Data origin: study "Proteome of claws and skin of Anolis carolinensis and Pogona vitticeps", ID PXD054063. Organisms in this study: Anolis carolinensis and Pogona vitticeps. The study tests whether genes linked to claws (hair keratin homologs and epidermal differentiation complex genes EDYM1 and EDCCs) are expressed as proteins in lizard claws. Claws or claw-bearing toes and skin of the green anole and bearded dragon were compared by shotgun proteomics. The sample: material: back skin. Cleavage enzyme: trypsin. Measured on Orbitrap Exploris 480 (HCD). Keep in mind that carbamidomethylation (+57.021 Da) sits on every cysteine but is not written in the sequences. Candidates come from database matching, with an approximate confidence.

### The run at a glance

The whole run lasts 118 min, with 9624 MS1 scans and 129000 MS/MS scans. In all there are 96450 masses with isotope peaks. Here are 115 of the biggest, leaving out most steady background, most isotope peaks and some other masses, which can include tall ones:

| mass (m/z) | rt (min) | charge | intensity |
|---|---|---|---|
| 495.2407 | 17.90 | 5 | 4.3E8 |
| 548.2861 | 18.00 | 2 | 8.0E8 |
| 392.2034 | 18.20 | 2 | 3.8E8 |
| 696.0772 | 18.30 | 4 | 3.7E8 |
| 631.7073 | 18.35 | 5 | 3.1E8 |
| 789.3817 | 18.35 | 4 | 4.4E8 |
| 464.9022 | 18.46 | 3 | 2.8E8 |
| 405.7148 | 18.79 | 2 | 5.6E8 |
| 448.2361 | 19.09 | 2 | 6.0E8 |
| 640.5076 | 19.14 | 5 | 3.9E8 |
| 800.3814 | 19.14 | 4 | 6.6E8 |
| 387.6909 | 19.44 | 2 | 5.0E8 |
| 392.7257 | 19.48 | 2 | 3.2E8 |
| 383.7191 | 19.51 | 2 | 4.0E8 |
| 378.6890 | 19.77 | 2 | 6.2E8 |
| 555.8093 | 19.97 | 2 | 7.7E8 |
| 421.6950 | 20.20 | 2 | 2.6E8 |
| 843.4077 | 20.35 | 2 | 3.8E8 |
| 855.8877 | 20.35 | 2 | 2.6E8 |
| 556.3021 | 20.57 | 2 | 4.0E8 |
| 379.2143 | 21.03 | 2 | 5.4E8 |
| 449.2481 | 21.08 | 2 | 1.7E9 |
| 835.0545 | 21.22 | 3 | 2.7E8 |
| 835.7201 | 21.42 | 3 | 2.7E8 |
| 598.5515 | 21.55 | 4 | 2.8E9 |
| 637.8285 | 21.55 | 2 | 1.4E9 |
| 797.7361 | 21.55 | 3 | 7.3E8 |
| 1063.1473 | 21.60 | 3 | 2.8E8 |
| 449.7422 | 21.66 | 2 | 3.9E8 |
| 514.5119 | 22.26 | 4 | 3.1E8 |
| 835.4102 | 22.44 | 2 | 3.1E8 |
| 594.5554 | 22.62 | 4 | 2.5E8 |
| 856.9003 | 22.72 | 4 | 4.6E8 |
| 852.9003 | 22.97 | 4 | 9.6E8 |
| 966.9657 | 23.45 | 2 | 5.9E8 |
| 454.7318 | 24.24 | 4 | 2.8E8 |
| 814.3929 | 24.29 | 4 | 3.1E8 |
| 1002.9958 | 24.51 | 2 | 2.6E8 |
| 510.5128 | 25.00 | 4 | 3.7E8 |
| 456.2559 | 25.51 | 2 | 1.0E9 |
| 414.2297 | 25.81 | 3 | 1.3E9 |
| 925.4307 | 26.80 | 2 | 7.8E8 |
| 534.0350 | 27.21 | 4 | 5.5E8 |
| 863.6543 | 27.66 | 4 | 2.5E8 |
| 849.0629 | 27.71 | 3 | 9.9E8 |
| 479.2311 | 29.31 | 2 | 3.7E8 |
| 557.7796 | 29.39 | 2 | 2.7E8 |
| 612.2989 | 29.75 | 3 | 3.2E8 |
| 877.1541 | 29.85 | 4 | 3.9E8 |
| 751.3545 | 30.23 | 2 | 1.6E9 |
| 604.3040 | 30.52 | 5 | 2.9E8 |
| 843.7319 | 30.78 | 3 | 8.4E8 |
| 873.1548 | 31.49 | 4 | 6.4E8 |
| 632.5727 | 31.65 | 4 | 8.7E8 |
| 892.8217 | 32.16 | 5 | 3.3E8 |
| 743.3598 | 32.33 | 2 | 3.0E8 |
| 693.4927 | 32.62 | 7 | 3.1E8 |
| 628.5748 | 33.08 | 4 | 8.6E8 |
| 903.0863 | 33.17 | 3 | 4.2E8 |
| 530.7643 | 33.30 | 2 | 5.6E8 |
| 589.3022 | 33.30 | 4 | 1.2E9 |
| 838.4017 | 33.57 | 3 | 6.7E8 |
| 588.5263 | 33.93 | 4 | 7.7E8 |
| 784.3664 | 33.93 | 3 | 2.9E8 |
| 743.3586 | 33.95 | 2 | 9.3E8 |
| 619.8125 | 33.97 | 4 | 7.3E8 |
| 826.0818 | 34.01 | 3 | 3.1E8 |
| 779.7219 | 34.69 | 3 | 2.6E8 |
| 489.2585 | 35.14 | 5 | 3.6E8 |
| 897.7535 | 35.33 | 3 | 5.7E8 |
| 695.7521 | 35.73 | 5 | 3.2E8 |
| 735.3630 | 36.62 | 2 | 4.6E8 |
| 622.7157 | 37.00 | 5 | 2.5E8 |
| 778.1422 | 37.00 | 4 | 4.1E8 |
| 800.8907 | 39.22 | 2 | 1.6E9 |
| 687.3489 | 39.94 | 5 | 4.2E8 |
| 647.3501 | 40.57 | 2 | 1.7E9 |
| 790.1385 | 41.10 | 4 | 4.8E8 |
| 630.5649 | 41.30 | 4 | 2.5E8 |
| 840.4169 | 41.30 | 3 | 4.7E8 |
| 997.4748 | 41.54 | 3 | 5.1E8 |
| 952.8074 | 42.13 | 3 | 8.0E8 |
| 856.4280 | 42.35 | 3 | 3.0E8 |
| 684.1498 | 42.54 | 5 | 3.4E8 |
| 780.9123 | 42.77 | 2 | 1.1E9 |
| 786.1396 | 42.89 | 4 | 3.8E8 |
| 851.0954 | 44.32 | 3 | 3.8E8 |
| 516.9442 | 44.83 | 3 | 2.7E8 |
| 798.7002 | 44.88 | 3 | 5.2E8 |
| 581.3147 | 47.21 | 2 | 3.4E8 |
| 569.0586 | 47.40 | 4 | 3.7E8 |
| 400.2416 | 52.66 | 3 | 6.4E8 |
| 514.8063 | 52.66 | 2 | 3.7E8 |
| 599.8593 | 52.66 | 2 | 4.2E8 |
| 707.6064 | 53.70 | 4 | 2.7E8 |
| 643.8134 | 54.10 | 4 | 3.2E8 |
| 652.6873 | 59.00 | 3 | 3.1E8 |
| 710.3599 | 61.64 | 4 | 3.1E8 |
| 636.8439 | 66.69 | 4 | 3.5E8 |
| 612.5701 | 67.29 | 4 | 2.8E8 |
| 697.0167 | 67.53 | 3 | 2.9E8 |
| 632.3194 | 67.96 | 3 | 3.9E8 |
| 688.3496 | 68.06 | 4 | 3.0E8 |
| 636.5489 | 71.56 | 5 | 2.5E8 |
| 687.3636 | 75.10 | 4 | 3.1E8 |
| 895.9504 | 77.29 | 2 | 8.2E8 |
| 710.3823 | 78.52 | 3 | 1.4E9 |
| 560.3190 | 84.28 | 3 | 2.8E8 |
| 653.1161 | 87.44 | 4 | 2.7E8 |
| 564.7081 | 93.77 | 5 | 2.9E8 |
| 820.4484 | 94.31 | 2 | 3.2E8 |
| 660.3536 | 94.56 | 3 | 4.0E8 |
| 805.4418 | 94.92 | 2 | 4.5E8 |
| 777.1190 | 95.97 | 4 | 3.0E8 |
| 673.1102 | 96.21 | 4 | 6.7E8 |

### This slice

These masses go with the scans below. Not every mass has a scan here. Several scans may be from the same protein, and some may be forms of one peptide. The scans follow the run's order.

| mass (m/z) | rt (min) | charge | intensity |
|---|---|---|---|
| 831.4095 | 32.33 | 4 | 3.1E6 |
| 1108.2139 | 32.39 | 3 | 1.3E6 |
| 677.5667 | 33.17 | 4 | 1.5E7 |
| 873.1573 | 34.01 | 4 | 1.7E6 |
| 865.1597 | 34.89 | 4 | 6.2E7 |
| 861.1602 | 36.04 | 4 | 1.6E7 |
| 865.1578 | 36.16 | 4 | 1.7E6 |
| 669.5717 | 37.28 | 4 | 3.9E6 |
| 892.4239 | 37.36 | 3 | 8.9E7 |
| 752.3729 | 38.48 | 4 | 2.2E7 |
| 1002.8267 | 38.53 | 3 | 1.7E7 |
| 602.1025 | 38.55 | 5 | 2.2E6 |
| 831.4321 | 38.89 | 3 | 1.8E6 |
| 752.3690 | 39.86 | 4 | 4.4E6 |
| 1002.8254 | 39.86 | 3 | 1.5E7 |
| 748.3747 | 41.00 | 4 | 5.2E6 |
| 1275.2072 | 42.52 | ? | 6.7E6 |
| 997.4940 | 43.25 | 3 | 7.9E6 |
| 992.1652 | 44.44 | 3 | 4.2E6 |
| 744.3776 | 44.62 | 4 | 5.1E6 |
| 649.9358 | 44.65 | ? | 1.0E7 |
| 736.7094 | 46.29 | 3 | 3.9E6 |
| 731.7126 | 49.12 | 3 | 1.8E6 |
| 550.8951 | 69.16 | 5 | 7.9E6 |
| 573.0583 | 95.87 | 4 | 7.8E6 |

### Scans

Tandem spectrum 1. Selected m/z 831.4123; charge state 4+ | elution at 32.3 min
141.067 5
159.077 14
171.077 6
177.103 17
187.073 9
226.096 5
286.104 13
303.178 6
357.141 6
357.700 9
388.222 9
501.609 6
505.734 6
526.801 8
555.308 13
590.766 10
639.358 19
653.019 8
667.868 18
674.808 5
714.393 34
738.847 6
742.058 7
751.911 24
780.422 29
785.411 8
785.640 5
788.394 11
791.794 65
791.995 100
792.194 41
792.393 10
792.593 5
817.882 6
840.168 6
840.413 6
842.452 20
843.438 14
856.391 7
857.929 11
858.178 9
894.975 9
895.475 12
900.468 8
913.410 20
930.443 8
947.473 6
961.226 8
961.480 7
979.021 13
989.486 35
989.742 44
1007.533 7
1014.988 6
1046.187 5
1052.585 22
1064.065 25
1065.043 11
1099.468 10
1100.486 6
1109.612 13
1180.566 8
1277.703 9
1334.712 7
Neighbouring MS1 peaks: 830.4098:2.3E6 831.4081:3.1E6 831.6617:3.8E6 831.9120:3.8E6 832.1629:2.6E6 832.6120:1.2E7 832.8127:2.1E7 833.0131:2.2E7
Peak assignments:
- y35³⁺, 989.49
- y7, 714.39
- y18²⁺, 780.42
- y25²⁺, 1064.07
- y17²⁺, 751.91
- y11, 1052.59
- y9, 842.45
- y14²⁺, 639.36
- y15²⁺, 667.87
- a2, 159.08
- y12²⁺, 555.31
- y23²⁺, 979.02
- int P(ox)GD, 286.10
- y12, 1109.61
- y21²⁺ M+1, 895.48
- b13, 1099.47
- y21²⁺, 894.98
- b2, 187.07
- y14, 1277.70
- y7²⁺, 357.70
- y11²⁺, 526.80
- y23³⁺, 653.02
- y24²⁺, 1007.53
- b10, 856.39
- y15, 1334.71
- y26³⁺, 742.06
- y17³⁺, 501.61
- y3, 303.18
- b4, 357.14
- int P(ox)G, 171.08
- y37³⁺, 1046.19
Possible peptides:
#1 GEP(ox)GDAGAKGDAGPP(ox)GPAGATGPAGPAGPIGAP(ox)GP(ox)KGAR (less likely)
Source protein: Collagen alpha-1(I) chain isoform X1 (COL1A1, A0A6J0TM70), if the peptide is right

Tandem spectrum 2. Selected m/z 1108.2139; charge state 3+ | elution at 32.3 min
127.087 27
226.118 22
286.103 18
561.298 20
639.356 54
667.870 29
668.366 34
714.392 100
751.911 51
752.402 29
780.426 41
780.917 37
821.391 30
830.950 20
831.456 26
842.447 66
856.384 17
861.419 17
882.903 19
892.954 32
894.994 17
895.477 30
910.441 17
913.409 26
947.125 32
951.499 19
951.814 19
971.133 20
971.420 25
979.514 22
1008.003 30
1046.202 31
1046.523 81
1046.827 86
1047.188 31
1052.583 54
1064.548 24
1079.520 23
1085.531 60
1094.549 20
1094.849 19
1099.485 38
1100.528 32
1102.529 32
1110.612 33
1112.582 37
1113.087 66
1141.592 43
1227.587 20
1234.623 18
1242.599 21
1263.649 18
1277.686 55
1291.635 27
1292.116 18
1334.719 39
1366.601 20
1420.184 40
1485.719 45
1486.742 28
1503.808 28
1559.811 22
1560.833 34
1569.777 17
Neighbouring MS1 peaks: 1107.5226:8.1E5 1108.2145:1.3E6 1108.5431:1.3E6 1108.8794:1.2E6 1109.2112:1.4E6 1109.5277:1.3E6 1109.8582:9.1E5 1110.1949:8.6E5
Peak assignments:
- y7, 714.39
- y26²⁺ M+1, 1113.09
- y9, 842.45
- y14, 1277.69
- y14²⁺, 639.36
- y11, 1052.58
- y17²⁺, 751.91
- y18²⁺, 780.43
- y15, 1334.72
- b13, 1099.49
- y26²⁺, 1112.58
- y15²⁺ M+1, 668.37
- precursor-NH3³⁺, 1102.53
- y15²⁺, 667.87
- y19²⁺ M+1, 831.46
- b11, 971.42
- int AGP, 226.12
- y18, 1559.81
- y19²⁺, 830.95
- b16, 1366.60
- int P(ox)GD, 286.10
- b10, 856.38
Possible peptides:
#1 GEP(ox)GDAGAKGDAGPP(ox)GPAGATGPAGPAGPIGAP(ox)GP(ox)KGAR (less likely)
Source protein: Collagen alpha-1(I) chain isoform X1 (COL1A1, A0A6J0TM70), if the peptide is right

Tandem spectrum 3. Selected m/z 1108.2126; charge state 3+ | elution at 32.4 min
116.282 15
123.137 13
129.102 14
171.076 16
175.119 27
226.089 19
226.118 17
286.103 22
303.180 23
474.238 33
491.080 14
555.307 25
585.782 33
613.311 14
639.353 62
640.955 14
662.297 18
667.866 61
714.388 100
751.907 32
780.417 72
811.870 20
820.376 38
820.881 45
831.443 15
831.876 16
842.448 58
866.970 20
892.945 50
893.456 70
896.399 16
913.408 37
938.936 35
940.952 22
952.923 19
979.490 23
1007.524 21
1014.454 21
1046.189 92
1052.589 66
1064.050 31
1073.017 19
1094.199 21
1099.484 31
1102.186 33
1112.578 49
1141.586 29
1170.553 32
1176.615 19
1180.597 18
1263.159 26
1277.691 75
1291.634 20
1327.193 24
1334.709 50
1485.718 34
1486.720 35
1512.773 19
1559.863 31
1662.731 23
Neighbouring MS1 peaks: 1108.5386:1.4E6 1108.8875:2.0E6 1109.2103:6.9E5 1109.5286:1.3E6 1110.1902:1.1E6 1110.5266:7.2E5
Peak assignments:
- y7, 714.39
- y37³⁺, 1046.19
- y14, 1277.69
- y18²⁺, 780.42
- y11, 1052.59
- y14²⁺, 639.35
- y15²⁺, 667.87
- y9, 842.45
- y15, 1334.71
- y26²⁺, 1112.58
- precursor-H2O³⁺, 1102.19
- y17²⁺, 751.91
- y25²⁺, 1064.05
- b13, 1099.48
- y1, 175.12
- y12²⁺, 555.31
- y3, 303.18
- b20, 1662.73
- int P(ox)GD, 286.10
- y24²⁺, 1007.52
- b25-H2O²⁺, 1014.45
- y28²⁺, 1176.62
- int AGP, 226.12
- int P(ox)G, 171.08
- b20²⁺, 831.88
Possible peptides:
#1 GEP(ox)GDAGAKGDAGPP(ox)GPAGATGPAGPAGPIGAP(ox)GP(ox)KGAR (less likely)
Source protein: Collagen alpha-1(I) chain isoform X1 (COL1A1, A0A6J0TM70), if the peptide is right

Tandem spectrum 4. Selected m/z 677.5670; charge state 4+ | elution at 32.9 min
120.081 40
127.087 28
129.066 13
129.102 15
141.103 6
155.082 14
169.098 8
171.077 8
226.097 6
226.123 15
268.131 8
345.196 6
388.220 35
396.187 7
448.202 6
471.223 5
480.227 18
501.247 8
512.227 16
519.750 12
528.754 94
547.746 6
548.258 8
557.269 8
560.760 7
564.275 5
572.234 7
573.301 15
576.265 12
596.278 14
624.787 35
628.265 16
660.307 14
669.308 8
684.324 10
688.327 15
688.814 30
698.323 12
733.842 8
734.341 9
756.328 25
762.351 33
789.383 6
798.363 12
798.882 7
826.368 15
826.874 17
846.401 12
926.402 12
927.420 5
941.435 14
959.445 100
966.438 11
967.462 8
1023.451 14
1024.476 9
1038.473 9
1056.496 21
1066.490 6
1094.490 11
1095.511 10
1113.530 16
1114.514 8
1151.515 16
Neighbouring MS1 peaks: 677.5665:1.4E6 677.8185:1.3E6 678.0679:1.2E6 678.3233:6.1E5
Peak assignments:
- y10, 959.45
- y11²⁺, 528.75
- immonium F, 120.08
- b14²⁺, 624.79
- y4, 388.22
- b17²⁺, 762.35
- b16²⁺, 688.81
- int GP-CO, 127.09
- b8, 756.33
- y11, 1056.50
- y10²⁺, 480.23
- b19²⁺ M+1, 826.87
- b11²⁺, 512.23
- y12, 1113.53
- b13, 1151.52
- y6, 573.30
- y1-H2O, 129.10
- b19²⁺, 826.37
- y7, 688.33
- b15²⁺, 660.31
- y10-H2O, 941.44
- int GP, 155.08
- b11, 1023.45
- b2, 129.07
- y9, 846.40
- y11-H2O²⁺, 519.75
- b10, 926.40
- b13²⁺, 576.27
- b12, 1094.49
- y12-H2O, 1095.51
- y11-H2O, 1038.47
- y22-H2O²⁺, 967.46
- int P(ox)G, 171.08
- y12-H2O²⁺, 548.26
- int PA, 169.10
- y12²⁺, 557.27
- int P(ox)GP, 268.13
- int PAGFAG, 501.25
- int P(ox)GTDGQ, 572.23
- int P(ox)GPAG, 396.19
- y18-NH3²⁺, 798.88
- b12²⁺, 547.75
- a12, 1066.49
- int PA-CO, 141.10
- y8, 789.38
- y10-H2O²⁺, 471.22
Possible peptides:
#1 GAP(ox)GDRGEP(ox)GPAGPAGFAGPP(ox)GTDGQP(ox)GAK (more likely than not)
Source protein: Collagen alpha-1(I) chain isoform X1 (COL1A1, A0A6J0TM70), if the peptide is right

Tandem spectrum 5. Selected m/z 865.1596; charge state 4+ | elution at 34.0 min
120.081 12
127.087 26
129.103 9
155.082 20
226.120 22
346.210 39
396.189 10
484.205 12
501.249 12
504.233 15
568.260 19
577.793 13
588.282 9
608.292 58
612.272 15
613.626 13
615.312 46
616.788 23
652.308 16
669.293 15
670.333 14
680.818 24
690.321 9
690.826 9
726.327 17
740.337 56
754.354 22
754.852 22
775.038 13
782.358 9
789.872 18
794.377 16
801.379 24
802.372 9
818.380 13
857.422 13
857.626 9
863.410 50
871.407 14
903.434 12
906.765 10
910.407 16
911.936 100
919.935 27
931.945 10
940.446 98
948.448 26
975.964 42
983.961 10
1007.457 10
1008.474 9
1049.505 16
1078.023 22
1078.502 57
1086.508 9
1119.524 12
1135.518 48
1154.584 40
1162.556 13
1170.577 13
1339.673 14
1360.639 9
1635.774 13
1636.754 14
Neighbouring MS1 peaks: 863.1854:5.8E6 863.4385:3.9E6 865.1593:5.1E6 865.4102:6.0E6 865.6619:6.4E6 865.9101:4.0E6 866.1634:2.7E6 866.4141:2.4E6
Peak assignments:
- y20²⁺, 911.94
- y21²⁺, 940.45
- y20³⁺, 608.29
- b12, 1078.50
- b8, 740.34
- y19²⁺, 863.41
- b13, 1135.52
- y7, 615.31
- y22²⁺, 975.96
- y13, 1154.58
- y4, 346.21
- b32³⁺, 948.45
- int PG-CO, 127.09
- y9, 801.38
- b16²⁺, 680.82
- b14²⁺, 616.79
- b17²⁺ M+1, 754.85
- b17²⁺, 754.35
- b3, 226.12
- int PG, 155.08
- b13²⁺, 568.26
- b18²⁺, 789.87
- b15²⁺, 652.31
- y23²⁺, 1049.51
- b10, 910.41
- b11²⁺, 504.23
- int PGDRGE, 612.27
- y15²⁺, 670.33
- y15, 1339.67
- b19²⁺, 818.38
- b19, 1635.77
- y13²⁺, 577.79
- y26³⁺, 775.04
- int PAGFAG, 501.25
- immonium F, 120.08
- int PP(ox)GTD, 484.21
- b11, 1007.46
- int P(ox)GPAG, 396.19
- y31³⁺, 906.77
- y1-H2O, 129.10
- b16, 1360.64
Possible peptides:
#1 GAPGDRGEP(ox)GPAGPAGFAGPP(ox)GTDGQPGAKGEPGDAGAK (about even)
Source protein: Collagen alpha-1(I) chain isoform X1 (COL1A1, A0A6J0TM70), if the peptide is right

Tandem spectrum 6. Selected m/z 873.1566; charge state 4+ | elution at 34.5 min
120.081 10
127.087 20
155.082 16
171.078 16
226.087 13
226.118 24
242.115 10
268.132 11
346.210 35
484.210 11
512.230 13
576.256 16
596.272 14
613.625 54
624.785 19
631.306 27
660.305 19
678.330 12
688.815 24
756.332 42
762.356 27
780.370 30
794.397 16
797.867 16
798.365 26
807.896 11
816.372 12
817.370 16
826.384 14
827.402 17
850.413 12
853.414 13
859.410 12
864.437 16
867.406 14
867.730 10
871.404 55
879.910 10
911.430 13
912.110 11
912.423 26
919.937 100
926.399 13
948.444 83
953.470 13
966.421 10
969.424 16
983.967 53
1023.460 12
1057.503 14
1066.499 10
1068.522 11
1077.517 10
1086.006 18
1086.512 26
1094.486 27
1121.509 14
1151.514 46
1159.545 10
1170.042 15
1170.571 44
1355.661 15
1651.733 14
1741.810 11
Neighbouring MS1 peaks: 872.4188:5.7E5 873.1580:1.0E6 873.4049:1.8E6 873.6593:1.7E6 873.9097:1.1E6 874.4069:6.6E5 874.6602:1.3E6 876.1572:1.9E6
Peak assignments:
- y20²⁺, 919.94
- y21²⁺, 948.44
- y19²⁺, 871.40
- y20³⁺, 613.63
- y22²⁺, 983.97
- b13, 1151.51
- y13, 1170.57
- b8, 756.33
- y4, 346.21
- y26³⁺, 780.37
- b17²⁺, 762.36
- b12, 1094.49
- y7, 631.31
- y24²⁺ M+1, 1086.51
- b18²⁺ M+1, 798.37
- b16²⁺, 688.82
- int QP, 226.12
- int GP-CO, 127.09
- b14²⁺, 624.79
- b15²⁺, 660.31
- y24²⁺, 1086.01
- y9, 817.37
- int P(ox)G, 171.08
- b18²⁺, 797.87
- b13²⁺, 576.26
- int GP, 155.08
- y26²⁺, 1170.04
- y15, 1355.66
- y23²⁺, 1057.50
- b19²⁺, 826.38
- y25²⁺, 1121.51
- b19, 1651.73
- b10, 926.40
- y20-NH3²⁺, 911.43
- b11²⁺, 512.23
- y15²⁺, 678.33
- b11, 1023.46
- int P(ox)GP, 268.13
- y31³⁺, 912.11
- y19, 1741.81
- immonium F, 120.08
- a12, 1066.50
- b3, 242.12
Possible peptides:
#1 GAP(ox)GDRGEP(ox)GPAGPAGFAGPP(ox)GTDGQPGAKGEP(ox)GDAGAK (less likely)
Source protein: Collagen alpha-1(I) chain isoform X1 (COL1A1, A0A6J0TM70), if the peptide is right

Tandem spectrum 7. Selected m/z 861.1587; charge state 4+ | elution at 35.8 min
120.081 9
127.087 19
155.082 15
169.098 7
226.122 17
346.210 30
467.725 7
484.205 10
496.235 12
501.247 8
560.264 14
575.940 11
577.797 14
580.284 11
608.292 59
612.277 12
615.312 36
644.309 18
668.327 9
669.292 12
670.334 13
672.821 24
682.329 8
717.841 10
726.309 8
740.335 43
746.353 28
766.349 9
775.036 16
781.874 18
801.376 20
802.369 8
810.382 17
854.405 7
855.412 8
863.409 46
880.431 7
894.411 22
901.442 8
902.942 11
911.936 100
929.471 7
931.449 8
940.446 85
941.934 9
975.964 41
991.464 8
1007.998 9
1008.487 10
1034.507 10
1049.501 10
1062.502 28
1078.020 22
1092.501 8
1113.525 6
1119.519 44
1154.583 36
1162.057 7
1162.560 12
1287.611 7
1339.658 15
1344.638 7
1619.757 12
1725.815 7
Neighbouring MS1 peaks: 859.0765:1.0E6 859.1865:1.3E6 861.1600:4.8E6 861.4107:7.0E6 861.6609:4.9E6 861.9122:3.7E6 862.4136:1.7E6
Peak assignments:
- y20²⁺, 911.94
- y21²⁺, 940.45
- y20³⁺, 608.29
- y19²⁺, 863.41
- b13, 1119.52
- b8, 740.34
- y22²⁺, 975.96
- y13, 1154.58
- y7, 615.31
- y4, 346.21
- b12, 1062.50
- b17²⁺, 746.35
- b16²⁺, 672.82
- b10, 894.41
- y24²⁺, 1078.02
- y9, 801.38
- int PG-CO, 127.09
- b15²⁺, 644.31
- b18²⁺, 781.87
- b19²⁺, 810.38
- b3, 226.12
- y26³⁺, 775.04
- y15, 1339.66
- int PG, 155.08
- b13²⁺, 560.26
- y13²⁺, 577.80
- y15²⁺, 670.33
- b19, 1619.76
- y26²⁺ M+1, 1162.56
- b11²⁺, 496.24
- int PGDRGE, 612.28
- y19³⁺, 575.94
- int PP(ox)GTD, 484.21
- y23²⁺, 1049.50
- a12, 1034.51
- immonium F, 120.08
- y31³⁺, 901.44
- y21-H2O²⁺, 931.45
- b11, 991.46
- int PAGFAG, 501.25
- y19, 1725.82
- y10, 929.47
- b16, 1344.64
- y26²⁺, 1162.06
- y19-H2O²⁺, 854.41
- int AP, 169.10
- b15, 1287.61
- y25²⁺, 1113.53
Possible peptides:
#1 GAPGDRGEPGPAGPAGFAGPP(ox)GTDGQPGAKGEPGDAGAK (more likely than not)
Source protein: Collagen alpha-1(I) chain isoform X1 (COL1A1, A0A6J0TM70), if the peptide is right

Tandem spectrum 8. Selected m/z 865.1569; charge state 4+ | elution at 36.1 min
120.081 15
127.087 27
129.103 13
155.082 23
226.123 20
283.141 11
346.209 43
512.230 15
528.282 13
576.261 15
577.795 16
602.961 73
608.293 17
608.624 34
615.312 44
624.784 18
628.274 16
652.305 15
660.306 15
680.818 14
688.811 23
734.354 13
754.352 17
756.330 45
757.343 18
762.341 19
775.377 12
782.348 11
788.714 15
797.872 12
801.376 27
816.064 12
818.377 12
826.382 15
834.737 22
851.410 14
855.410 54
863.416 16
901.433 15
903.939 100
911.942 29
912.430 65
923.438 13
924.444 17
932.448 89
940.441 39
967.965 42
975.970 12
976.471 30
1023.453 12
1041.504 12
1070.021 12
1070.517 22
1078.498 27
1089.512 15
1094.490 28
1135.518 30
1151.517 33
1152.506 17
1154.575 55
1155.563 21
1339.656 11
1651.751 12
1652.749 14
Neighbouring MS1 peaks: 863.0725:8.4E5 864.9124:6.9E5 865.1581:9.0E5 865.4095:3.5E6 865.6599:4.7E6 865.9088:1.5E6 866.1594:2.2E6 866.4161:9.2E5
Peak assignments: none made
Possible peptides: no peptide assigned

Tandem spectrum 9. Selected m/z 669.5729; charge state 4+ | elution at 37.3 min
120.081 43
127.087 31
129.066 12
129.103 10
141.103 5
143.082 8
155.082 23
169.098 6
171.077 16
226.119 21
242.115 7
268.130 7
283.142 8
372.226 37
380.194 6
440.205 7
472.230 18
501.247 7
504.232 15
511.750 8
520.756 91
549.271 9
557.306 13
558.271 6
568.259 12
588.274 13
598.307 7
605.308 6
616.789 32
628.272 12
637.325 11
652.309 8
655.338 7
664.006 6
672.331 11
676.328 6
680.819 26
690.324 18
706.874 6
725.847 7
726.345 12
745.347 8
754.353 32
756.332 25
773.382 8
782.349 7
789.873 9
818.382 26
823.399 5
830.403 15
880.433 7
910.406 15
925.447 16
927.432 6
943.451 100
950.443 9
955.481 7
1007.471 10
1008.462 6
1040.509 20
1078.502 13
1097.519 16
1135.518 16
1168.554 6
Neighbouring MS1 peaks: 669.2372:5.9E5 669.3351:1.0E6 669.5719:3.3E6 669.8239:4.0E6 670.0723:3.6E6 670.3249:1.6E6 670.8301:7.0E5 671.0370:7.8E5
Peak assignments:
- y10, 943.45
- y11²⁺, 520.76
- immonium F, 120.08
- y4, 372.23
- b14²⁺, 616.79
- b17²⁺, 754.35
- int PG-CO, 127.09
- b19²⁺, 818.38
- b16²⁺, 680.82
- b8, 756.33
- int PG, 155.08
- int QP, 226.12
- y11, 1040.51
- y10²⁺, 472.23
- b13, 1135.52
- y10-H2O, 925.45
- int P(ox)G, 171.08
- y12, 1097.52
- b11²⁺, 504.23
- y9, 830.40
- b10, 910.41
- y6, 557.31
- b12, 1078.50
- b2, 129.07
- int P(ox)GDRGE, 628.27
- b13²⁺, 568.26
- y7, 672.33
- y1-H2O, 129.10
- b18²⁺, 789.87
- y12²⁺, 549.27
- int GQP, 283.14
- b15²⁺, 652.31
- y11-H2O²⁺, 511.75
- y8, 773.38
- int P(ox)G-CO, 143.08
- b17-H2O²⁺, 745.35
- b3, 242.12
- int GPP(ox), 268.13
- int PAGFAG, 501.25
- y13, 1168.55
- int PGPAG, 380.19
- int PA, 169.10
- int PA-CO, 141.10
Possible peptides:
#1 GAP(ox)GDRGEPGPAGPAGFAGPP(ox)GTDGQPGAK (more likely than not)
Source protein: Collagen alpha-1(I) chain isoform X1 (COL1A1, A0A6J0TM70), if the peptide is right

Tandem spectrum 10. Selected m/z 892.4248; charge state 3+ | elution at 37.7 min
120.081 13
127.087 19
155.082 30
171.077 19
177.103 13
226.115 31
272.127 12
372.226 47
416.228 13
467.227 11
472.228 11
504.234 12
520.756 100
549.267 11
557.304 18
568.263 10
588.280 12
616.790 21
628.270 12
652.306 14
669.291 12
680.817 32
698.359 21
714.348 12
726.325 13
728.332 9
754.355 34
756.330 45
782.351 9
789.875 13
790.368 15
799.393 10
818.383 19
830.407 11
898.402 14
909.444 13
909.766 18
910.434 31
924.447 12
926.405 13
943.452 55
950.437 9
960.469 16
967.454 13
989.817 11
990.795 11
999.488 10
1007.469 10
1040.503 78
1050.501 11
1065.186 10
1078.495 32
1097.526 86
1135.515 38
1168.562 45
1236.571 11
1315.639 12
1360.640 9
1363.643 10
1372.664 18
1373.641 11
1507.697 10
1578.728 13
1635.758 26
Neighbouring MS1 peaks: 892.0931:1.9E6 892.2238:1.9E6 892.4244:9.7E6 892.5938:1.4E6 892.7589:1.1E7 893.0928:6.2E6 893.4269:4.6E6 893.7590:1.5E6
Peak assignments:
- y11²⁺, 520.76
- y12, 1097.53
- y11, 1040.50
- y10, 943.45
- y4, 372.23
- b8, 756.33
- y13, 1168.56
- b13, 1135.52
- b17²⁺, 754.36
- b12, 1078.50
- b16²⁺, 680.82
- int PG, 155.08
- b19, 1635.76
- b14²⁺, 616.79
- int PG-CO, 127.09
- b19²⁺, 818.38
- int P(ox)G, 171.08
- y15, 1372.66
- y6, 557.30
- y22²⁺, 960.47
- b15²⁺, 652.31
- b18, 1578.73
- b18²⁺, 789.88
- immonium F, 120.08
- b11²⁺, 504.23
- y14, 1315.64
- int P(ox)GDRGE, 628.27
- int P(ox)GT, 272.13
- y12²⁺, 549.27
- y10²⁺, 472.23
- a12, 1050.50
- y9, 830.41
- b17, 1507.70
- b11, 1007.47
- b13²⁺, 568.26
- y18²⁺, 799.39
- b16, 1360.64
- a8, 728.33
Possible peptides:
#1 GAP(ox)GDRGEPGPAGPAGFAGPP(ox)GTDGQPGAK (less likely)
Source protein: Collagen alpha-1(I) chain isoform X1 (COL1A1, A0A6J0TM70), if the peptide is right

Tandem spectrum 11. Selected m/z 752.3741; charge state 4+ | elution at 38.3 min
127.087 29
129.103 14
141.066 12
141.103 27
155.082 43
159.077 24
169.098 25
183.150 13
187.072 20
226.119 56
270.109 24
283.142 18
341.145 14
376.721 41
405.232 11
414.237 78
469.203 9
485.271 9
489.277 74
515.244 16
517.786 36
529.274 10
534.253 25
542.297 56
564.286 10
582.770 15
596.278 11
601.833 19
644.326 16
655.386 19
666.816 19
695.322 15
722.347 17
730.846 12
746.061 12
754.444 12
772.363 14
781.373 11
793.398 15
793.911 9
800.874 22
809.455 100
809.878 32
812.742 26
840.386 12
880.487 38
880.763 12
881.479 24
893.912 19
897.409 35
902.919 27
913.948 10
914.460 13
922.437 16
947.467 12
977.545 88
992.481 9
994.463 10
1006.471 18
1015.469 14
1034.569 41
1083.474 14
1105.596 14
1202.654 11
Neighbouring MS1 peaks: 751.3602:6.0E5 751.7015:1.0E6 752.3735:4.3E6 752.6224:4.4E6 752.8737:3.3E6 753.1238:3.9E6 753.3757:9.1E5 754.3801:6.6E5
Peak assignments:
- y9, 809.46
- y11, 977.55
- y4, 414.24
- y11²⁺, 489.28
- y6, 542.30
- int AGP, 226.12
- int PG, 155.08
- y8²⁺, 376.72
- y12, 1034.57
- y10, 880.49
- y12²⁺, 517.79
- int PG-CO, 127.09
- b22²⁺, 902.92
- int PA-CO, 141.10
- int PA, 169.10
- a2, 159.08
- int PGD, 270.11
- b2, 187.07
- b22-H2O²⁺, 893.91
- y7, 655.39
- y14²⁺, 601.83
- b25-H2O²⁺, 1006.47
- int GPAG, 283.14
- y1-H2O, 129.10
- b13, 1083.47
- b25²⁺, 1015.47
- b4, 341.15
- y13, 1105.60
- b10, 840.39
- y14, 1202.65
- y9²⁺, 405.23
- b11-H2O²⁺, 469.20
- y5, 485.27
Possible peptides:
#1 GEPGDAGAKGDAGPP(ox)GPAGATGPAGPAGPIGAP(ox)GPK (less likely)
Source protein: Collagen alpha-1(I) chain isoform X1 (COL1A1, A0A6J0TM70), if the peptide is right

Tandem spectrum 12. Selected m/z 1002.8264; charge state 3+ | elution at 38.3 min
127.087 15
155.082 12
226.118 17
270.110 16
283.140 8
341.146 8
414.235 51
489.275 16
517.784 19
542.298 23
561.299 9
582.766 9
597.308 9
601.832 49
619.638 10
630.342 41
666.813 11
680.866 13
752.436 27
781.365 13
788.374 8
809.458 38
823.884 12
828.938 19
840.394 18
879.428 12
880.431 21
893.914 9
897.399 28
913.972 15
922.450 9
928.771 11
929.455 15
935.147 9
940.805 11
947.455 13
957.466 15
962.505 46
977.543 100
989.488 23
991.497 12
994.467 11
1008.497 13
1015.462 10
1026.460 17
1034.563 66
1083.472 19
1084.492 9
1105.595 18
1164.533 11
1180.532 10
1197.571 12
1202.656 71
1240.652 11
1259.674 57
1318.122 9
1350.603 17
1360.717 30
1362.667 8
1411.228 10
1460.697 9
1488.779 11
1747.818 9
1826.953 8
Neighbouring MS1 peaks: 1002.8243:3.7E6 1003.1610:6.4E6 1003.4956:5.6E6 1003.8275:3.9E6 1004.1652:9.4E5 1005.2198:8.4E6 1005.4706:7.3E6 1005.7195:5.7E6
Peak assignments:
- y11, 977.54
- y14, 1202.66
- y12, 1034.56
- y15, 1259.67
- y4, 414.24
- y14²⁺, 601.83
- y23²⁺, 962.51
- y15²⁺, 630.34
- y9, 809.46
- y16, 1360.72
- y8, 752.44
- y6, 542.30
- b13, 1083.47
- y20²⁺, 828.94
- y12²⁺, 517.78
- y13, 1105.60
- b10, 840.39
- int AGP, 226.12
- b12, 1026.46
- b16, 1350.60
- int PGD, 270.11
- y11²⁺, 489.28
- int PG-CO, 127.09
- y22²⁺, 913.97
- y16²⁺, 680.87
- int PG, 155.08
- b20²⁺, 823.88
- y34³⁺, 940.81
- y18, 1488.78
- y30²⁺, 1240.65
- b25²⁺, 1015.46
- b14, 1180.53
- b21, 1747.82
- b22-H2O²⁺, 893.91
- int GPAG, 283.14
- b4, 341.15
- y22, 1826.95
Possible peptides:
#1 GEPGDAGAKGDAGPP(ox)GPAGATGPAGPAGPIGAP(ox)GPK (more likely than not)
Source protein: Collagen alpha-1(I) chain isoform X1 (COL1A1, A0A6J0TM70), if the peptide is right

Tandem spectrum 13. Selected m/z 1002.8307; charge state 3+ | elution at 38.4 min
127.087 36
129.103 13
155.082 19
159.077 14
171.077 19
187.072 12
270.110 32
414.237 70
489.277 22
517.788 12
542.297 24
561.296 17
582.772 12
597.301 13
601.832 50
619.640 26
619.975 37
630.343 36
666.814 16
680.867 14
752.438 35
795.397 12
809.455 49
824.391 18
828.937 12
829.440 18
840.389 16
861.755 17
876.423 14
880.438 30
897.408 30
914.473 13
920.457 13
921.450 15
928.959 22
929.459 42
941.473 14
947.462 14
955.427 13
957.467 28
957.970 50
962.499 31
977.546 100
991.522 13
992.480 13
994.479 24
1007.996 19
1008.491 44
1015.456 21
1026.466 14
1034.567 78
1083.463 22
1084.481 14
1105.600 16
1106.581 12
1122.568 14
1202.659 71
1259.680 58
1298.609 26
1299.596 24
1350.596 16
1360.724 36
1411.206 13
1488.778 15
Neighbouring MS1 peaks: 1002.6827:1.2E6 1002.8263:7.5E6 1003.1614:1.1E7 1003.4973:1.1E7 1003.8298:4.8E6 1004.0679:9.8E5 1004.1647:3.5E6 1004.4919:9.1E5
Peak assignments:
- y11, 977.55
- y12, 1034.57
- y14, 1202.66
- y4, 414.24
- y15, 1259.68
- y14²⁺, 601.83
- y9, 809.46
- int PG-CO, 127.09
- y15²⁺, 630.34
- y16, 1360.72
- y8, 752.44
- int PGD, 270.11
- y23²⁺, 962.50
- y6, 542.30
- b13, 1083.46
- y11²⁺, 489.28
- b25²⁺, 1015.46
- int PG, 155.08
- int P(ox)G, 171.08
- y20²⁺ M+1, 829.44
- y13, 1105.60
- b10, 840.39
- b16, 1350.60
- y18, 1488.78
- y16²⁺, 680.87
- b12, 1026.47
- a2, 159.08
- y1-H2O, 129.10
- b11, 955.43
- y12²⁺, 517.79
- y20²⁺, 828.94
- b2, 187.07
Possible peptides:
#1 GEPGDAGAKGDAGPP(ox)GPAGATGPAGPAGPIGAP(ox)GPK (less likely)
Source protein: Collagen alpha-1(I) chain isoform X1 (COL1A1, A0A6J0TM70), if the peptide is right

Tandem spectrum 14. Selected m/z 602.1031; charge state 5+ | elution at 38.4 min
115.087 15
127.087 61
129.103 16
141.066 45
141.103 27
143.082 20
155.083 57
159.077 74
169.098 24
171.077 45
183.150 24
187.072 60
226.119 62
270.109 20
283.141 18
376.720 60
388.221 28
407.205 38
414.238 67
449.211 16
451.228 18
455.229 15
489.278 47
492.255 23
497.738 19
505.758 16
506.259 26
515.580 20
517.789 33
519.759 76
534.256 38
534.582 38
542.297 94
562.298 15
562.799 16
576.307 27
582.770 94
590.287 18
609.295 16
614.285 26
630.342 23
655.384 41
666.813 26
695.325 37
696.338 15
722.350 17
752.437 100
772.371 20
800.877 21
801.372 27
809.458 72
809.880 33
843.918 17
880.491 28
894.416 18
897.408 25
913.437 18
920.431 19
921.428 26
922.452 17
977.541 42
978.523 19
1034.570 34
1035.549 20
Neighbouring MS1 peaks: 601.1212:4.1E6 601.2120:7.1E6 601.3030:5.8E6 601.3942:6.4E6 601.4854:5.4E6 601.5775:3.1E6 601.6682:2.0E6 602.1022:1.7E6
Peak assignments:
- y8, 752.44
- y6, 542.30
- a2, 159.08
- y9, 809.46
- y4, 414.24
- int AGP, 226.12
- b2, 187.07
- y8²⁺, 376.72
- y11²⁺, 489.28
- y11, 977.54
- y7, 655.38
- y12, 1034.57
- y12²⁺, 517.79
- y10, 880.49
- y15²⁺, 630.34
- int PGD, 270.11
- int GPAG, 283.14
- y1-H2O, 129.10
- int PAGATG, 455.23
Possible peptides:
#1 GEPGDAGAKGDAGPP(ox)GPAGATGPAGPAGPIGAP(ox)GPK (less likely)
#2 GEP(ox)GDAGAKGDAGPPGPAGATGPAGPAGPIGAP(ox)GPK (less likely)
Localization is not certain.
Source protein: Collagen alpha-1(I) chain isoform X1 (COL1A1, A0A6J0TM70), if the peptide is right

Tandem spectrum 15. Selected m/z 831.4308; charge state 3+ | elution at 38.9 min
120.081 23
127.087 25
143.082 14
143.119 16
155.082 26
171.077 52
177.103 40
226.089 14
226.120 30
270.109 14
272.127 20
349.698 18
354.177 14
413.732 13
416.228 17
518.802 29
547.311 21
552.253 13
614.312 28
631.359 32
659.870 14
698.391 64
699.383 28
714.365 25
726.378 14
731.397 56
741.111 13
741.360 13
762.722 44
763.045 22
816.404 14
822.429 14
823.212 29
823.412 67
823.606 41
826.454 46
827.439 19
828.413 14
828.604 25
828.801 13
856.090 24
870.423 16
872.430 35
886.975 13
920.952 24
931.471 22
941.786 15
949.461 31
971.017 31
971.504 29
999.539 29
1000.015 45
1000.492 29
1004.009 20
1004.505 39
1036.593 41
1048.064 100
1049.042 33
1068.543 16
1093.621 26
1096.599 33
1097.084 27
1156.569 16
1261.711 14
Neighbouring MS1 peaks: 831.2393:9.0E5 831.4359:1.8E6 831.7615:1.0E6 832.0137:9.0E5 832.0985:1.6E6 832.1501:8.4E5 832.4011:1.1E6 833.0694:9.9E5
Peak assignments:
- y25²⁺, 1048.06
- y7, 698.39
- y9, 826.45
- y11, 1036.59
- y26²⁺, 1096.60
- y14²⁺, 631.36
- y23²⁺, 971.02
- int AGP, 226.12
- y24²⁺, 999.54
- y11²⁺, 518.80
- y12, 1093.62
- y12²⁺, 547.31
- y7²⁺, 349.70
- y15²⁺, 659.87
- y14, 1261.71
- y9²⁺, 413.73
- y21²⁺, 886.98
Possible peptides:
#1 GDAGPPGPAGATGPAGPAGPIGAP(ox)GPKGAR (less likely)
Source protein: Collagen alpha-1(I) chain isoform X1 (COL1A1, A0A6J0TM70), if the peptide is right

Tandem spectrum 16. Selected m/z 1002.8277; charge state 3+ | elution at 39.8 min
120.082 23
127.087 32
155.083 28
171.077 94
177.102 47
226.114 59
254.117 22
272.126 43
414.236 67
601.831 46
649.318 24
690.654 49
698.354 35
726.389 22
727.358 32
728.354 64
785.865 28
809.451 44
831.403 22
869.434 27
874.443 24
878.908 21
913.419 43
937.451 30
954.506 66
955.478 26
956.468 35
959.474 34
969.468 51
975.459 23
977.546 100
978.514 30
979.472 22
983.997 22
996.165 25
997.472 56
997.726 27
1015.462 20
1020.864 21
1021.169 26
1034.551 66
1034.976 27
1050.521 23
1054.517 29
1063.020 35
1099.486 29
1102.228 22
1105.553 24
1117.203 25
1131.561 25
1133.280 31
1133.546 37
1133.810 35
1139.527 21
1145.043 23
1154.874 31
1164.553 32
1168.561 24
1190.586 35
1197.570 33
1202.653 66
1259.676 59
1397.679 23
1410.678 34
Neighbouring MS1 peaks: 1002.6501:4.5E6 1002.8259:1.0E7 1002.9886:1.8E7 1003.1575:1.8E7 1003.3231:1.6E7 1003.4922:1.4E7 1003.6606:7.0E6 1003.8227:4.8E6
Peak assignments:
- y11, 977.55
- y4, 414.24
- y14, 1202.65
- y12, 1034.55
- y23²⁺, 954.51
- y15, 1259.68
- y14²⁺, 601.83
- y9, 809.45
- a3, 272.13
- b25²⁺, 1015.46
Possible peptides:
#1 GEP(ox)GDAGAKGDAGPPGPAGATGPAGPAGPIGAP(ox)GPK (less likely)
Source protein: Collagen alpha-1(I) chain isoform X1 (COL1A1, A0A6J0TM70), if the peptide is right

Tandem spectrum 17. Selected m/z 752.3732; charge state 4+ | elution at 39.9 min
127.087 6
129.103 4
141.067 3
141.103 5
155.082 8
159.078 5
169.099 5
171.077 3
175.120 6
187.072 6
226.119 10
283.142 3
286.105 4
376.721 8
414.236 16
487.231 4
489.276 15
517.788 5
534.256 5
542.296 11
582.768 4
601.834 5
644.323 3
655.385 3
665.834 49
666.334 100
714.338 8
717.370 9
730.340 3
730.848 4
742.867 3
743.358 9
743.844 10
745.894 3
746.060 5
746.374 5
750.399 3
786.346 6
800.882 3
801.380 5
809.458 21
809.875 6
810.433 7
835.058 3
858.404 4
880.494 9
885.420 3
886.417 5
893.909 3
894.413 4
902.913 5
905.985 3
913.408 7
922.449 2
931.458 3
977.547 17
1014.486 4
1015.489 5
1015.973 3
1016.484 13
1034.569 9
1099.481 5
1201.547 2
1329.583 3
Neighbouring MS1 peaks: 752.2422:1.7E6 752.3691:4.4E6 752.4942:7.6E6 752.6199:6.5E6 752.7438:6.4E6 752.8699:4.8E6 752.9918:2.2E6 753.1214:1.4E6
Peak assignments:
- y9, 809.46
- y11, 977.55
- y4, 414.24
- y11²⁺, 489.28
- y6, 542.30
- int AGP, 226.12
- y12, 1034.57
- y10, 880.49
- y8²⁺, 376.72
- b2, 187.07
- a2, 159.08
- y12²⁺, 517.79
- b22²⁺, 902.91
- y14²⁺, 601.83
- b13, 1099.48
- int P(ox)GD, 286.11
- y1-H2O, 129.10
- b22-H2O²⁺ M+1, 894.41
- y7, 655.39
- int GPAG, 283.14
- y22²⁺, 905.99
- b22-H2O²⁺, 893.91
Possible peptides:
#1 GEP(ox)GDAGAKGDAGPPGPAGATGPAGPAGPIGAP(ox)GPK (less likely)
Source protein: Collagen alpha-1(I) chain isoform X1 (COL1A1, A0A6J0TM70), if the peptide is right

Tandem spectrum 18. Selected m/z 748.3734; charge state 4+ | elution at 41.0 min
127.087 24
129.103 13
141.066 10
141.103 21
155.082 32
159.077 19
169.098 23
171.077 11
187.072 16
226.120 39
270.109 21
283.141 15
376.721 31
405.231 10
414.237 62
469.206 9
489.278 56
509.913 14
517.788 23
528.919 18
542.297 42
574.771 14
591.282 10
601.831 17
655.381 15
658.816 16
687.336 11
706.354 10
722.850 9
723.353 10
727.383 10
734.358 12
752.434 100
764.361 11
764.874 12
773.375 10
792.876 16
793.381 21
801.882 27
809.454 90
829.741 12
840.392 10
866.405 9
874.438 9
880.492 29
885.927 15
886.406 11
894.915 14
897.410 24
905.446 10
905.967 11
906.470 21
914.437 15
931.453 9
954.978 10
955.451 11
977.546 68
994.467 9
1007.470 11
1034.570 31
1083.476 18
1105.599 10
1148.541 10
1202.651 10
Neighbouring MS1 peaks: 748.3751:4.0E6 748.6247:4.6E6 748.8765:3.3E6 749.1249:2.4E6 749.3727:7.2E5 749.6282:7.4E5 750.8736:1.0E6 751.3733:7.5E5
Peak assignments:
- y8, 752.43
- y9, 809.45
- y11, 977.55
- y4, 414.24
- y11²⁺, 489.28
- y6, 542.30
- int AGP, 226.12
- int PG, 155.08
- y8²⁺, 376.72
- y12, 1034.57
- y10, 880.49
- int PG-CO, 127.09
- y12²⁺, 517.79
- int PA, 169.10
- int PA-CO, 141.10
- int PGD, 270.11
- a2, 159.08
- b13, 1083.48
- y14²⁺, 601.83
- b2, 187.07
- int GPAG, 283.14
- y7, 655.38
- b22²⁺, 894.92
- y1-H2O, 129.10
- int P(ox)G, 171.08
- b22-NH3²⁺, 886.41
- b25²⁺, 1007.47
- y14, 1202.65
- y9²⁺, 405.23
- b10, 840.39
- y13, 1105.60
- b11-H2O²⁺, 469.21
- b21²⁺, 866.41
Possible peptides:
#1 GEPGDAGAKGDAGPPGPAGATGPAGPAGPIGAP(ox)GPK (less likely)
Source protein: Collagen alpha-1(I) chain isoform X1 (COL1A1, A0A6J0TM70), if the peptide is right

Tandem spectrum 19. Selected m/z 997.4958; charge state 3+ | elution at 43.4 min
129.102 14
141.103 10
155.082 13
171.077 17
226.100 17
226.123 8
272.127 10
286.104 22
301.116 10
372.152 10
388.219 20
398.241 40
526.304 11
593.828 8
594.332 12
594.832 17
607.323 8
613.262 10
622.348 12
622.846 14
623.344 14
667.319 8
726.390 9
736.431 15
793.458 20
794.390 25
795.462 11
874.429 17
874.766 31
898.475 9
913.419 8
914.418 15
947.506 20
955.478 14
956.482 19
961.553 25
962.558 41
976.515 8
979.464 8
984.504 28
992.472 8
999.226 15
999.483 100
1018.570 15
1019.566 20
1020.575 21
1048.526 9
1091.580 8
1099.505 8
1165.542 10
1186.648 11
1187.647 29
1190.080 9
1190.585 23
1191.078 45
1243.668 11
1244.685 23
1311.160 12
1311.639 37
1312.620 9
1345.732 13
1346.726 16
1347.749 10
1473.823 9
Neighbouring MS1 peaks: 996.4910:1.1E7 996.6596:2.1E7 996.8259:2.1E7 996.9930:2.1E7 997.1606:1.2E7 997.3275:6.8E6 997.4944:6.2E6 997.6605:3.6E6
Peak assignments:
- y4, 398.24
- y11, 961.55
- y9, 793.46
- y12, 1018.57
- y8, 736.43
- y15²⁺ M+2, 623.34
- y1-H2O, 129.10
- y15²⁺ M+1, 622.85
- y15²⁺, 622.35
- y15, 1243.67
- y14, 1186.65
- y6, 526.30
- b27²⁺, 1099.51
- y14²⁺, 593.83
Possible peptides:
#1 GEPGDAGAKGDAGPP(ox)GPAGATGPAGPAGPIGAPGPK (less likely)
#2 GEP(ox)GDAGAKGDAGPPGPAGATGPAGPAGPIGAPGPK (less likely)
Localization is not certain.
Source protein: Collagen alpha-1(I) chain isoform X1 (COL1A1, A0A6J0TM70), if the peptide is right

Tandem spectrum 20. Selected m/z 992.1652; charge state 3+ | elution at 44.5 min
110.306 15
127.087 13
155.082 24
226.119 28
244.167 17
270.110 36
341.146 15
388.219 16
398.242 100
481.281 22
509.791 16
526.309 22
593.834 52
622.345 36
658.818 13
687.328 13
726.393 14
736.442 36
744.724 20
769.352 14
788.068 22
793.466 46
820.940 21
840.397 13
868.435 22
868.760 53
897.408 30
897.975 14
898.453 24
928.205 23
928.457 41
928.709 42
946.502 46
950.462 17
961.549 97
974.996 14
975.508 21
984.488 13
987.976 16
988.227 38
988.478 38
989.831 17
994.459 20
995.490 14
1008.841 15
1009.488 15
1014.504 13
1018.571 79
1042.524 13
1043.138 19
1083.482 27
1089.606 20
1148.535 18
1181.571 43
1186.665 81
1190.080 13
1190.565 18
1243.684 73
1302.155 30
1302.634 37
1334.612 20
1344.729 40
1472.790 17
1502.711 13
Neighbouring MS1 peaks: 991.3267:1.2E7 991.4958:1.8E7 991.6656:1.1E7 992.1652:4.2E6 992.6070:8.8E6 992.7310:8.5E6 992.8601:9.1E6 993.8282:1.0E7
Peak assignments:
- y4, 398.24
- y11, 961.55
- y14, 1186.67
- y12, 1018.57
- y15, 1243.68
- y14²⁺, 593.83
- y23²⁺, 946.50
- y9, 793.47
- y16, 1344.73
- y15²⁺, 622.35
- int PGD, 270.11
- y8, 736.44
- int AGP, 226.12
- b13, 1083.48
- int PG, 155.08
- y6, 526.31
- y11²⁺, 481.28
- y20²⁺, 820.94
- b16, 1334.61
- y13, 1089.61
- y18, 1472.79
- y2, 244.17
- y12²⁺, 509.79
- b4, 341.15
- y22²⁺, 897.98
- b10, 840.40
- int PG-CO, 127.09
- b18, 1502.71
Possible peptides:
#1 GEPGDAGAKGDAGPPGPAGATGPAGPAGPIGAPGPK (almost certain)
Source protein: Collagen alpha-1(I) chain isoform X1 (COL1A1, A0A6J0TM70)

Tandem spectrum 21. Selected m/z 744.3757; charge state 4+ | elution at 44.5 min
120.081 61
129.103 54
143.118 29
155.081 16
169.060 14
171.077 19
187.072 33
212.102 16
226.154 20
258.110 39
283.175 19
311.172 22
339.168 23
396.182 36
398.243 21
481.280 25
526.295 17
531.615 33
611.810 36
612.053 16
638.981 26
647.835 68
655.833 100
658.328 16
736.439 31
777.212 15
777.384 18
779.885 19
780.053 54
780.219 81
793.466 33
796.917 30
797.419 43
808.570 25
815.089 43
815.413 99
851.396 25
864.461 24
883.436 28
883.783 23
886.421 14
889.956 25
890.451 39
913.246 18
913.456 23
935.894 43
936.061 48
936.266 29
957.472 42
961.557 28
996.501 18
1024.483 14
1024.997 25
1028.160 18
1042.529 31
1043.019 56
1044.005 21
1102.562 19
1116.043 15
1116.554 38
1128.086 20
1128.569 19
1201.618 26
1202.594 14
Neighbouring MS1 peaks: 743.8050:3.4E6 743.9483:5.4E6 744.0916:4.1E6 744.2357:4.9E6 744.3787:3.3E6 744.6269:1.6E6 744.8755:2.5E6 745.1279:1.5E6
Same neutral mass as scan 20, at another charge and at about the same time. The peaks in common include that scan's y4, y6, y8, y9, y11 and y11²⁺.
Peak assignments:
- y1-H2O, 129.10
- b2, 187.07
- y9, 793.47
- y8, 736.44
- y11, 961.56
- y11²⁺, 481.28
- y4, 398.24
- y2-H2O, 226.15
- y3-H2O, 283.18
- y6, 526.30
- b2-H2O, 169.06
Possible peptides:
#1 GEPGDAGAKGDAGPPGPAGATGPAGPAGPIGAPGPK (about even)
Source protein: Collagen alpha-1(I) chain isoform X1 (COL1A1, A0A6J0TM70), if the peptide is right

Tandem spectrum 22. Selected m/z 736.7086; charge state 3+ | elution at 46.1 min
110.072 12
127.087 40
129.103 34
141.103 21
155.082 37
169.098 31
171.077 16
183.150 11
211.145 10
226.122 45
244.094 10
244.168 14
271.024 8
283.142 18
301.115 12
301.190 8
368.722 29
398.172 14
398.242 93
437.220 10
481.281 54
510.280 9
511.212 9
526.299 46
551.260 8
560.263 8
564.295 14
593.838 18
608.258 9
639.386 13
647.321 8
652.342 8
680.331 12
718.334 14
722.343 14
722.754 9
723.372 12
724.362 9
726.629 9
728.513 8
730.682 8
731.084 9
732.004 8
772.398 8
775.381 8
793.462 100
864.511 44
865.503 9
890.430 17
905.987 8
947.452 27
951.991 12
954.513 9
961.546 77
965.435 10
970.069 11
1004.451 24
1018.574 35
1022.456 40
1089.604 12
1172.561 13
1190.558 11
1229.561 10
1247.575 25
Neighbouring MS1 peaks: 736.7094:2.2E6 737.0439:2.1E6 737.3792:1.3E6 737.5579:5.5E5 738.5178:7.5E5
Against scan 20, the neutral mass is about 766.37 Da lighter. The peaks in common include that scan's y4, y6, y9, y11, y11²⁺, y12, y13 and y14²⁺.
Peak assignments:
- y9, 793.46
- y4, 398.24
- y11, 961.55
- y11²⁺, 481.28
- y6, 526.30
- int AGP, 226.12
- y10, 864.51
- int GP-CO, 127.09
- b13, 1022.46
- int GP, 155.08
- y12, 1018.57
- y1-H2O, 129.10
- int PA, 169.10
- y8²⁺, 368.72
- b16, 1247.58
- b13-H2O, 1004.45
- int PA-CO, 141.10
- y14²⁺, 593.84
- int GPAG, 283.14
- int P(ox)G, 171.08
- b5, 398.17
- y2, 244.17
- y7, 639.39
- y13, 1089.60
- b4, 301.12
- int PI-CO, 183.15
- b15, 1190.56
- b12, 965.44
- b16-H2O, 1229.56
- int PI, 211.15
- b3, 244.09
- b6, 511.21
- y23²⁺, 954.51
- y3, 301.19
- y22²⁺, 905.99
Possible peptides:
#1 GDAGPP(ox)GPAGATGPAGPAGPIGAPGPK (more likely than not)
Source protein: Collagen alpha-1(I) chain isoform X1 (COL1A1, A0A6J0TM70), if the peptide is right

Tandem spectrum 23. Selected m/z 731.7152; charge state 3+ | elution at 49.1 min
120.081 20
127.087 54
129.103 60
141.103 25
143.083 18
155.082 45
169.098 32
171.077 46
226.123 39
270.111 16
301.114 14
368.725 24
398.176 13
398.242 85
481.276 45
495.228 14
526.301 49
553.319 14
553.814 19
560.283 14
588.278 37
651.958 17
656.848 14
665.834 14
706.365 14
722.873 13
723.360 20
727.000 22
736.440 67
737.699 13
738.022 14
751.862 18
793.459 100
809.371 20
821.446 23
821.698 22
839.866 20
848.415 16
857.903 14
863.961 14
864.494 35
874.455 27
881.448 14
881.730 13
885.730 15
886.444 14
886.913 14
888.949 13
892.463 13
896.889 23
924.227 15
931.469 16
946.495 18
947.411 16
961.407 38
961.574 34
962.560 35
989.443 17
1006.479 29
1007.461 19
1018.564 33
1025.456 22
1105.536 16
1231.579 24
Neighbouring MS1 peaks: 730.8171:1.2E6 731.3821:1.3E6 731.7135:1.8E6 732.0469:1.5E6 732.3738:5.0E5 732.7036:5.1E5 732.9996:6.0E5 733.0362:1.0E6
Peak assignments:
- y9, 793.46
- y4, 398.24
- y8, 736.44
- y1-H2O, 129.10
- y6, 526.30
- y11²⁺, 481.28
- y10, 864.49
- y12, 1018.56
- y8²⁺, 368.73
- b16, 1231.58
- y23²⁺, 946.50
- b4, 301.11
- b6, 495.23
Possible peptides:
#1 GDAGPPGPAGATGPAGPAGPIGAPGPK as its M+1 isotope (highly likely)
Source protein: Collagen alpha-1(I) chain isoform X1 (COL1A1, A0A6J0TM70)

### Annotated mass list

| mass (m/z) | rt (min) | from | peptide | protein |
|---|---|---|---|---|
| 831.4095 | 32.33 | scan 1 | GEP(ox)GDAGAKGDAGPP(ox)GPAGATGPAGPAGPIGAP(ox)GP(ox)KGAR (only a guess) | COL1A1, if the peptide is right |
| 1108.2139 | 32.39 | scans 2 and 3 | GEP(ox)GDAGAKGDAGPP(ox)GPAGATGPAGPAGPIGAP(ox)GP(ox)KGAR (only a guess) | COL1A1, if the peptide is right |
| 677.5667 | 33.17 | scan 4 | GAP(ox)GDRGEP(ox)GPAGPAGFAGPP(ox)GTDGQP(ox)GAK (uncertain) | COL1A1, if the peptide is right |
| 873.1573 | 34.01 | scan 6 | GAP(ox)GDRGEP(ox)GPAGPAGFAGPP(ox)GTDGQPGAKGEP(ox)GDAGAK (only a guess) | COL1A1, if the peptide is right |
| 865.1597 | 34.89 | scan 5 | GAPGDRGEP(ox)GPAGPAGFAGPP(ox)GTDGQPGAKGEPGDAGAK (only a guess) | COL1A1, if the peptide is right |
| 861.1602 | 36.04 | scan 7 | GAPGDRGEPGPAGPAGFAGPP(ox)GTDGQPGAKGEPGDAGAK (uncertain) | COL1A1, if the peptide is right |
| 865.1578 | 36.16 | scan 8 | unassigned | - |
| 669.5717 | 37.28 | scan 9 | GAP(ox)GDRGEPGPAGPAGFAGPP(ox)GTDGQPGAK (uncertain) | COL1A1, if the peptide is right |
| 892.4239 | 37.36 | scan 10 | GAP(ox)GDRGEPGPAGPAGFAGPP(ox)GTDGQPGAK (only a guess) | COL1A1, if the peptide is right |
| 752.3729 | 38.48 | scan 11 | GEPGDAGAKGDAGPP(ox)GPAGATGPAGPAGPIGAP(ox)GPK (only a guess) | COL1A1, if the peptide is right |
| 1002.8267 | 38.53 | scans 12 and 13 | GEPGDAGAKGDAGPP(ox)GPAGATGPAGPAGPIGAP(ox)GPK (uncertain) | COL1A1, if the peptide is right |
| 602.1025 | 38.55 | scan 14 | GEPGDAGAKGDAGPP(ox)GPAGATGPAGPAGPIGAP(ox)GPK (only a guess) | COL1A1, if the peptide is right |
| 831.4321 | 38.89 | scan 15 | GDAGPPGPAGATGPAGPAGPIGAP(ox)GPKGAR (only a guess) | COL1A1, if the peptide is right |
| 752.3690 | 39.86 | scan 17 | GEP(ox)GDAGAKGDAGPPGPAGATGPAGPAGPIGAP(ox)GPK (only a guess) | COL1A1, if the peptide is right |
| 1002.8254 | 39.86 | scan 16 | GEP(ox)GDAGAKGDAGPPGPAGATGPAGPAGPIGAP(ox)GPK (only a guess) | COL1A1, if the peptide is right |
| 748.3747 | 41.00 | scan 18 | GEPGDAGAKGDAGPPGPAGATGPAGPAGPIGAP(ox)GPK (only a guess) | COL1A1, if the peptide is right |
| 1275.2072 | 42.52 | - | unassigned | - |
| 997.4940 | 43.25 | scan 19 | GEPGDAGAKGDAGPP(ox)GPAGATGPAGPAGPIGAPGPK (only a guess) | COL1A1, if the peptide is right |
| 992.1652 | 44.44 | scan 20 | GEPGDAGAKGDAGPPGPAGATGPAGPAGPIGAPGPK | COL1A1 |
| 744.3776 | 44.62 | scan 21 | GEPGDAGAKGDAGPPGPAGATGPAGPAGPIGAPGPK (uncertain) | COL1A1, if the peptide is right |
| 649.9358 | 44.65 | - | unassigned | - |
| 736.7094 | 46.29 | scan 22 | GDAGPP(ox)GPAGATGPAGPAGPIGAPGPK (uncertain) | COL1A1, if the peptide is right |
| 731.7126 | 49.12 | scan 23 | GDAGPPGPAGATGPAGPAGPIGAPGPK as its M+1 isotope | COL1A1 |
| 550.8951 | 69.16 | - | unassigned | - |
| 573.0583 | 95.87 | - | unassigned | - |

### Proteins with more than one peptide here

- Scans 20 and 23: 2 peptides of Collagen alpha-1(I) chain isoform X1 (COL1A1, A0A6J0TM70). These scans cover residues 817-852 of its 1453 residues. Scans 1, 2, 3, 4, 5, 6, 7, 9, 10, 11, 12, 13, 14, 15, 16, 17, 18, 19, 21 and 22 may belong here too.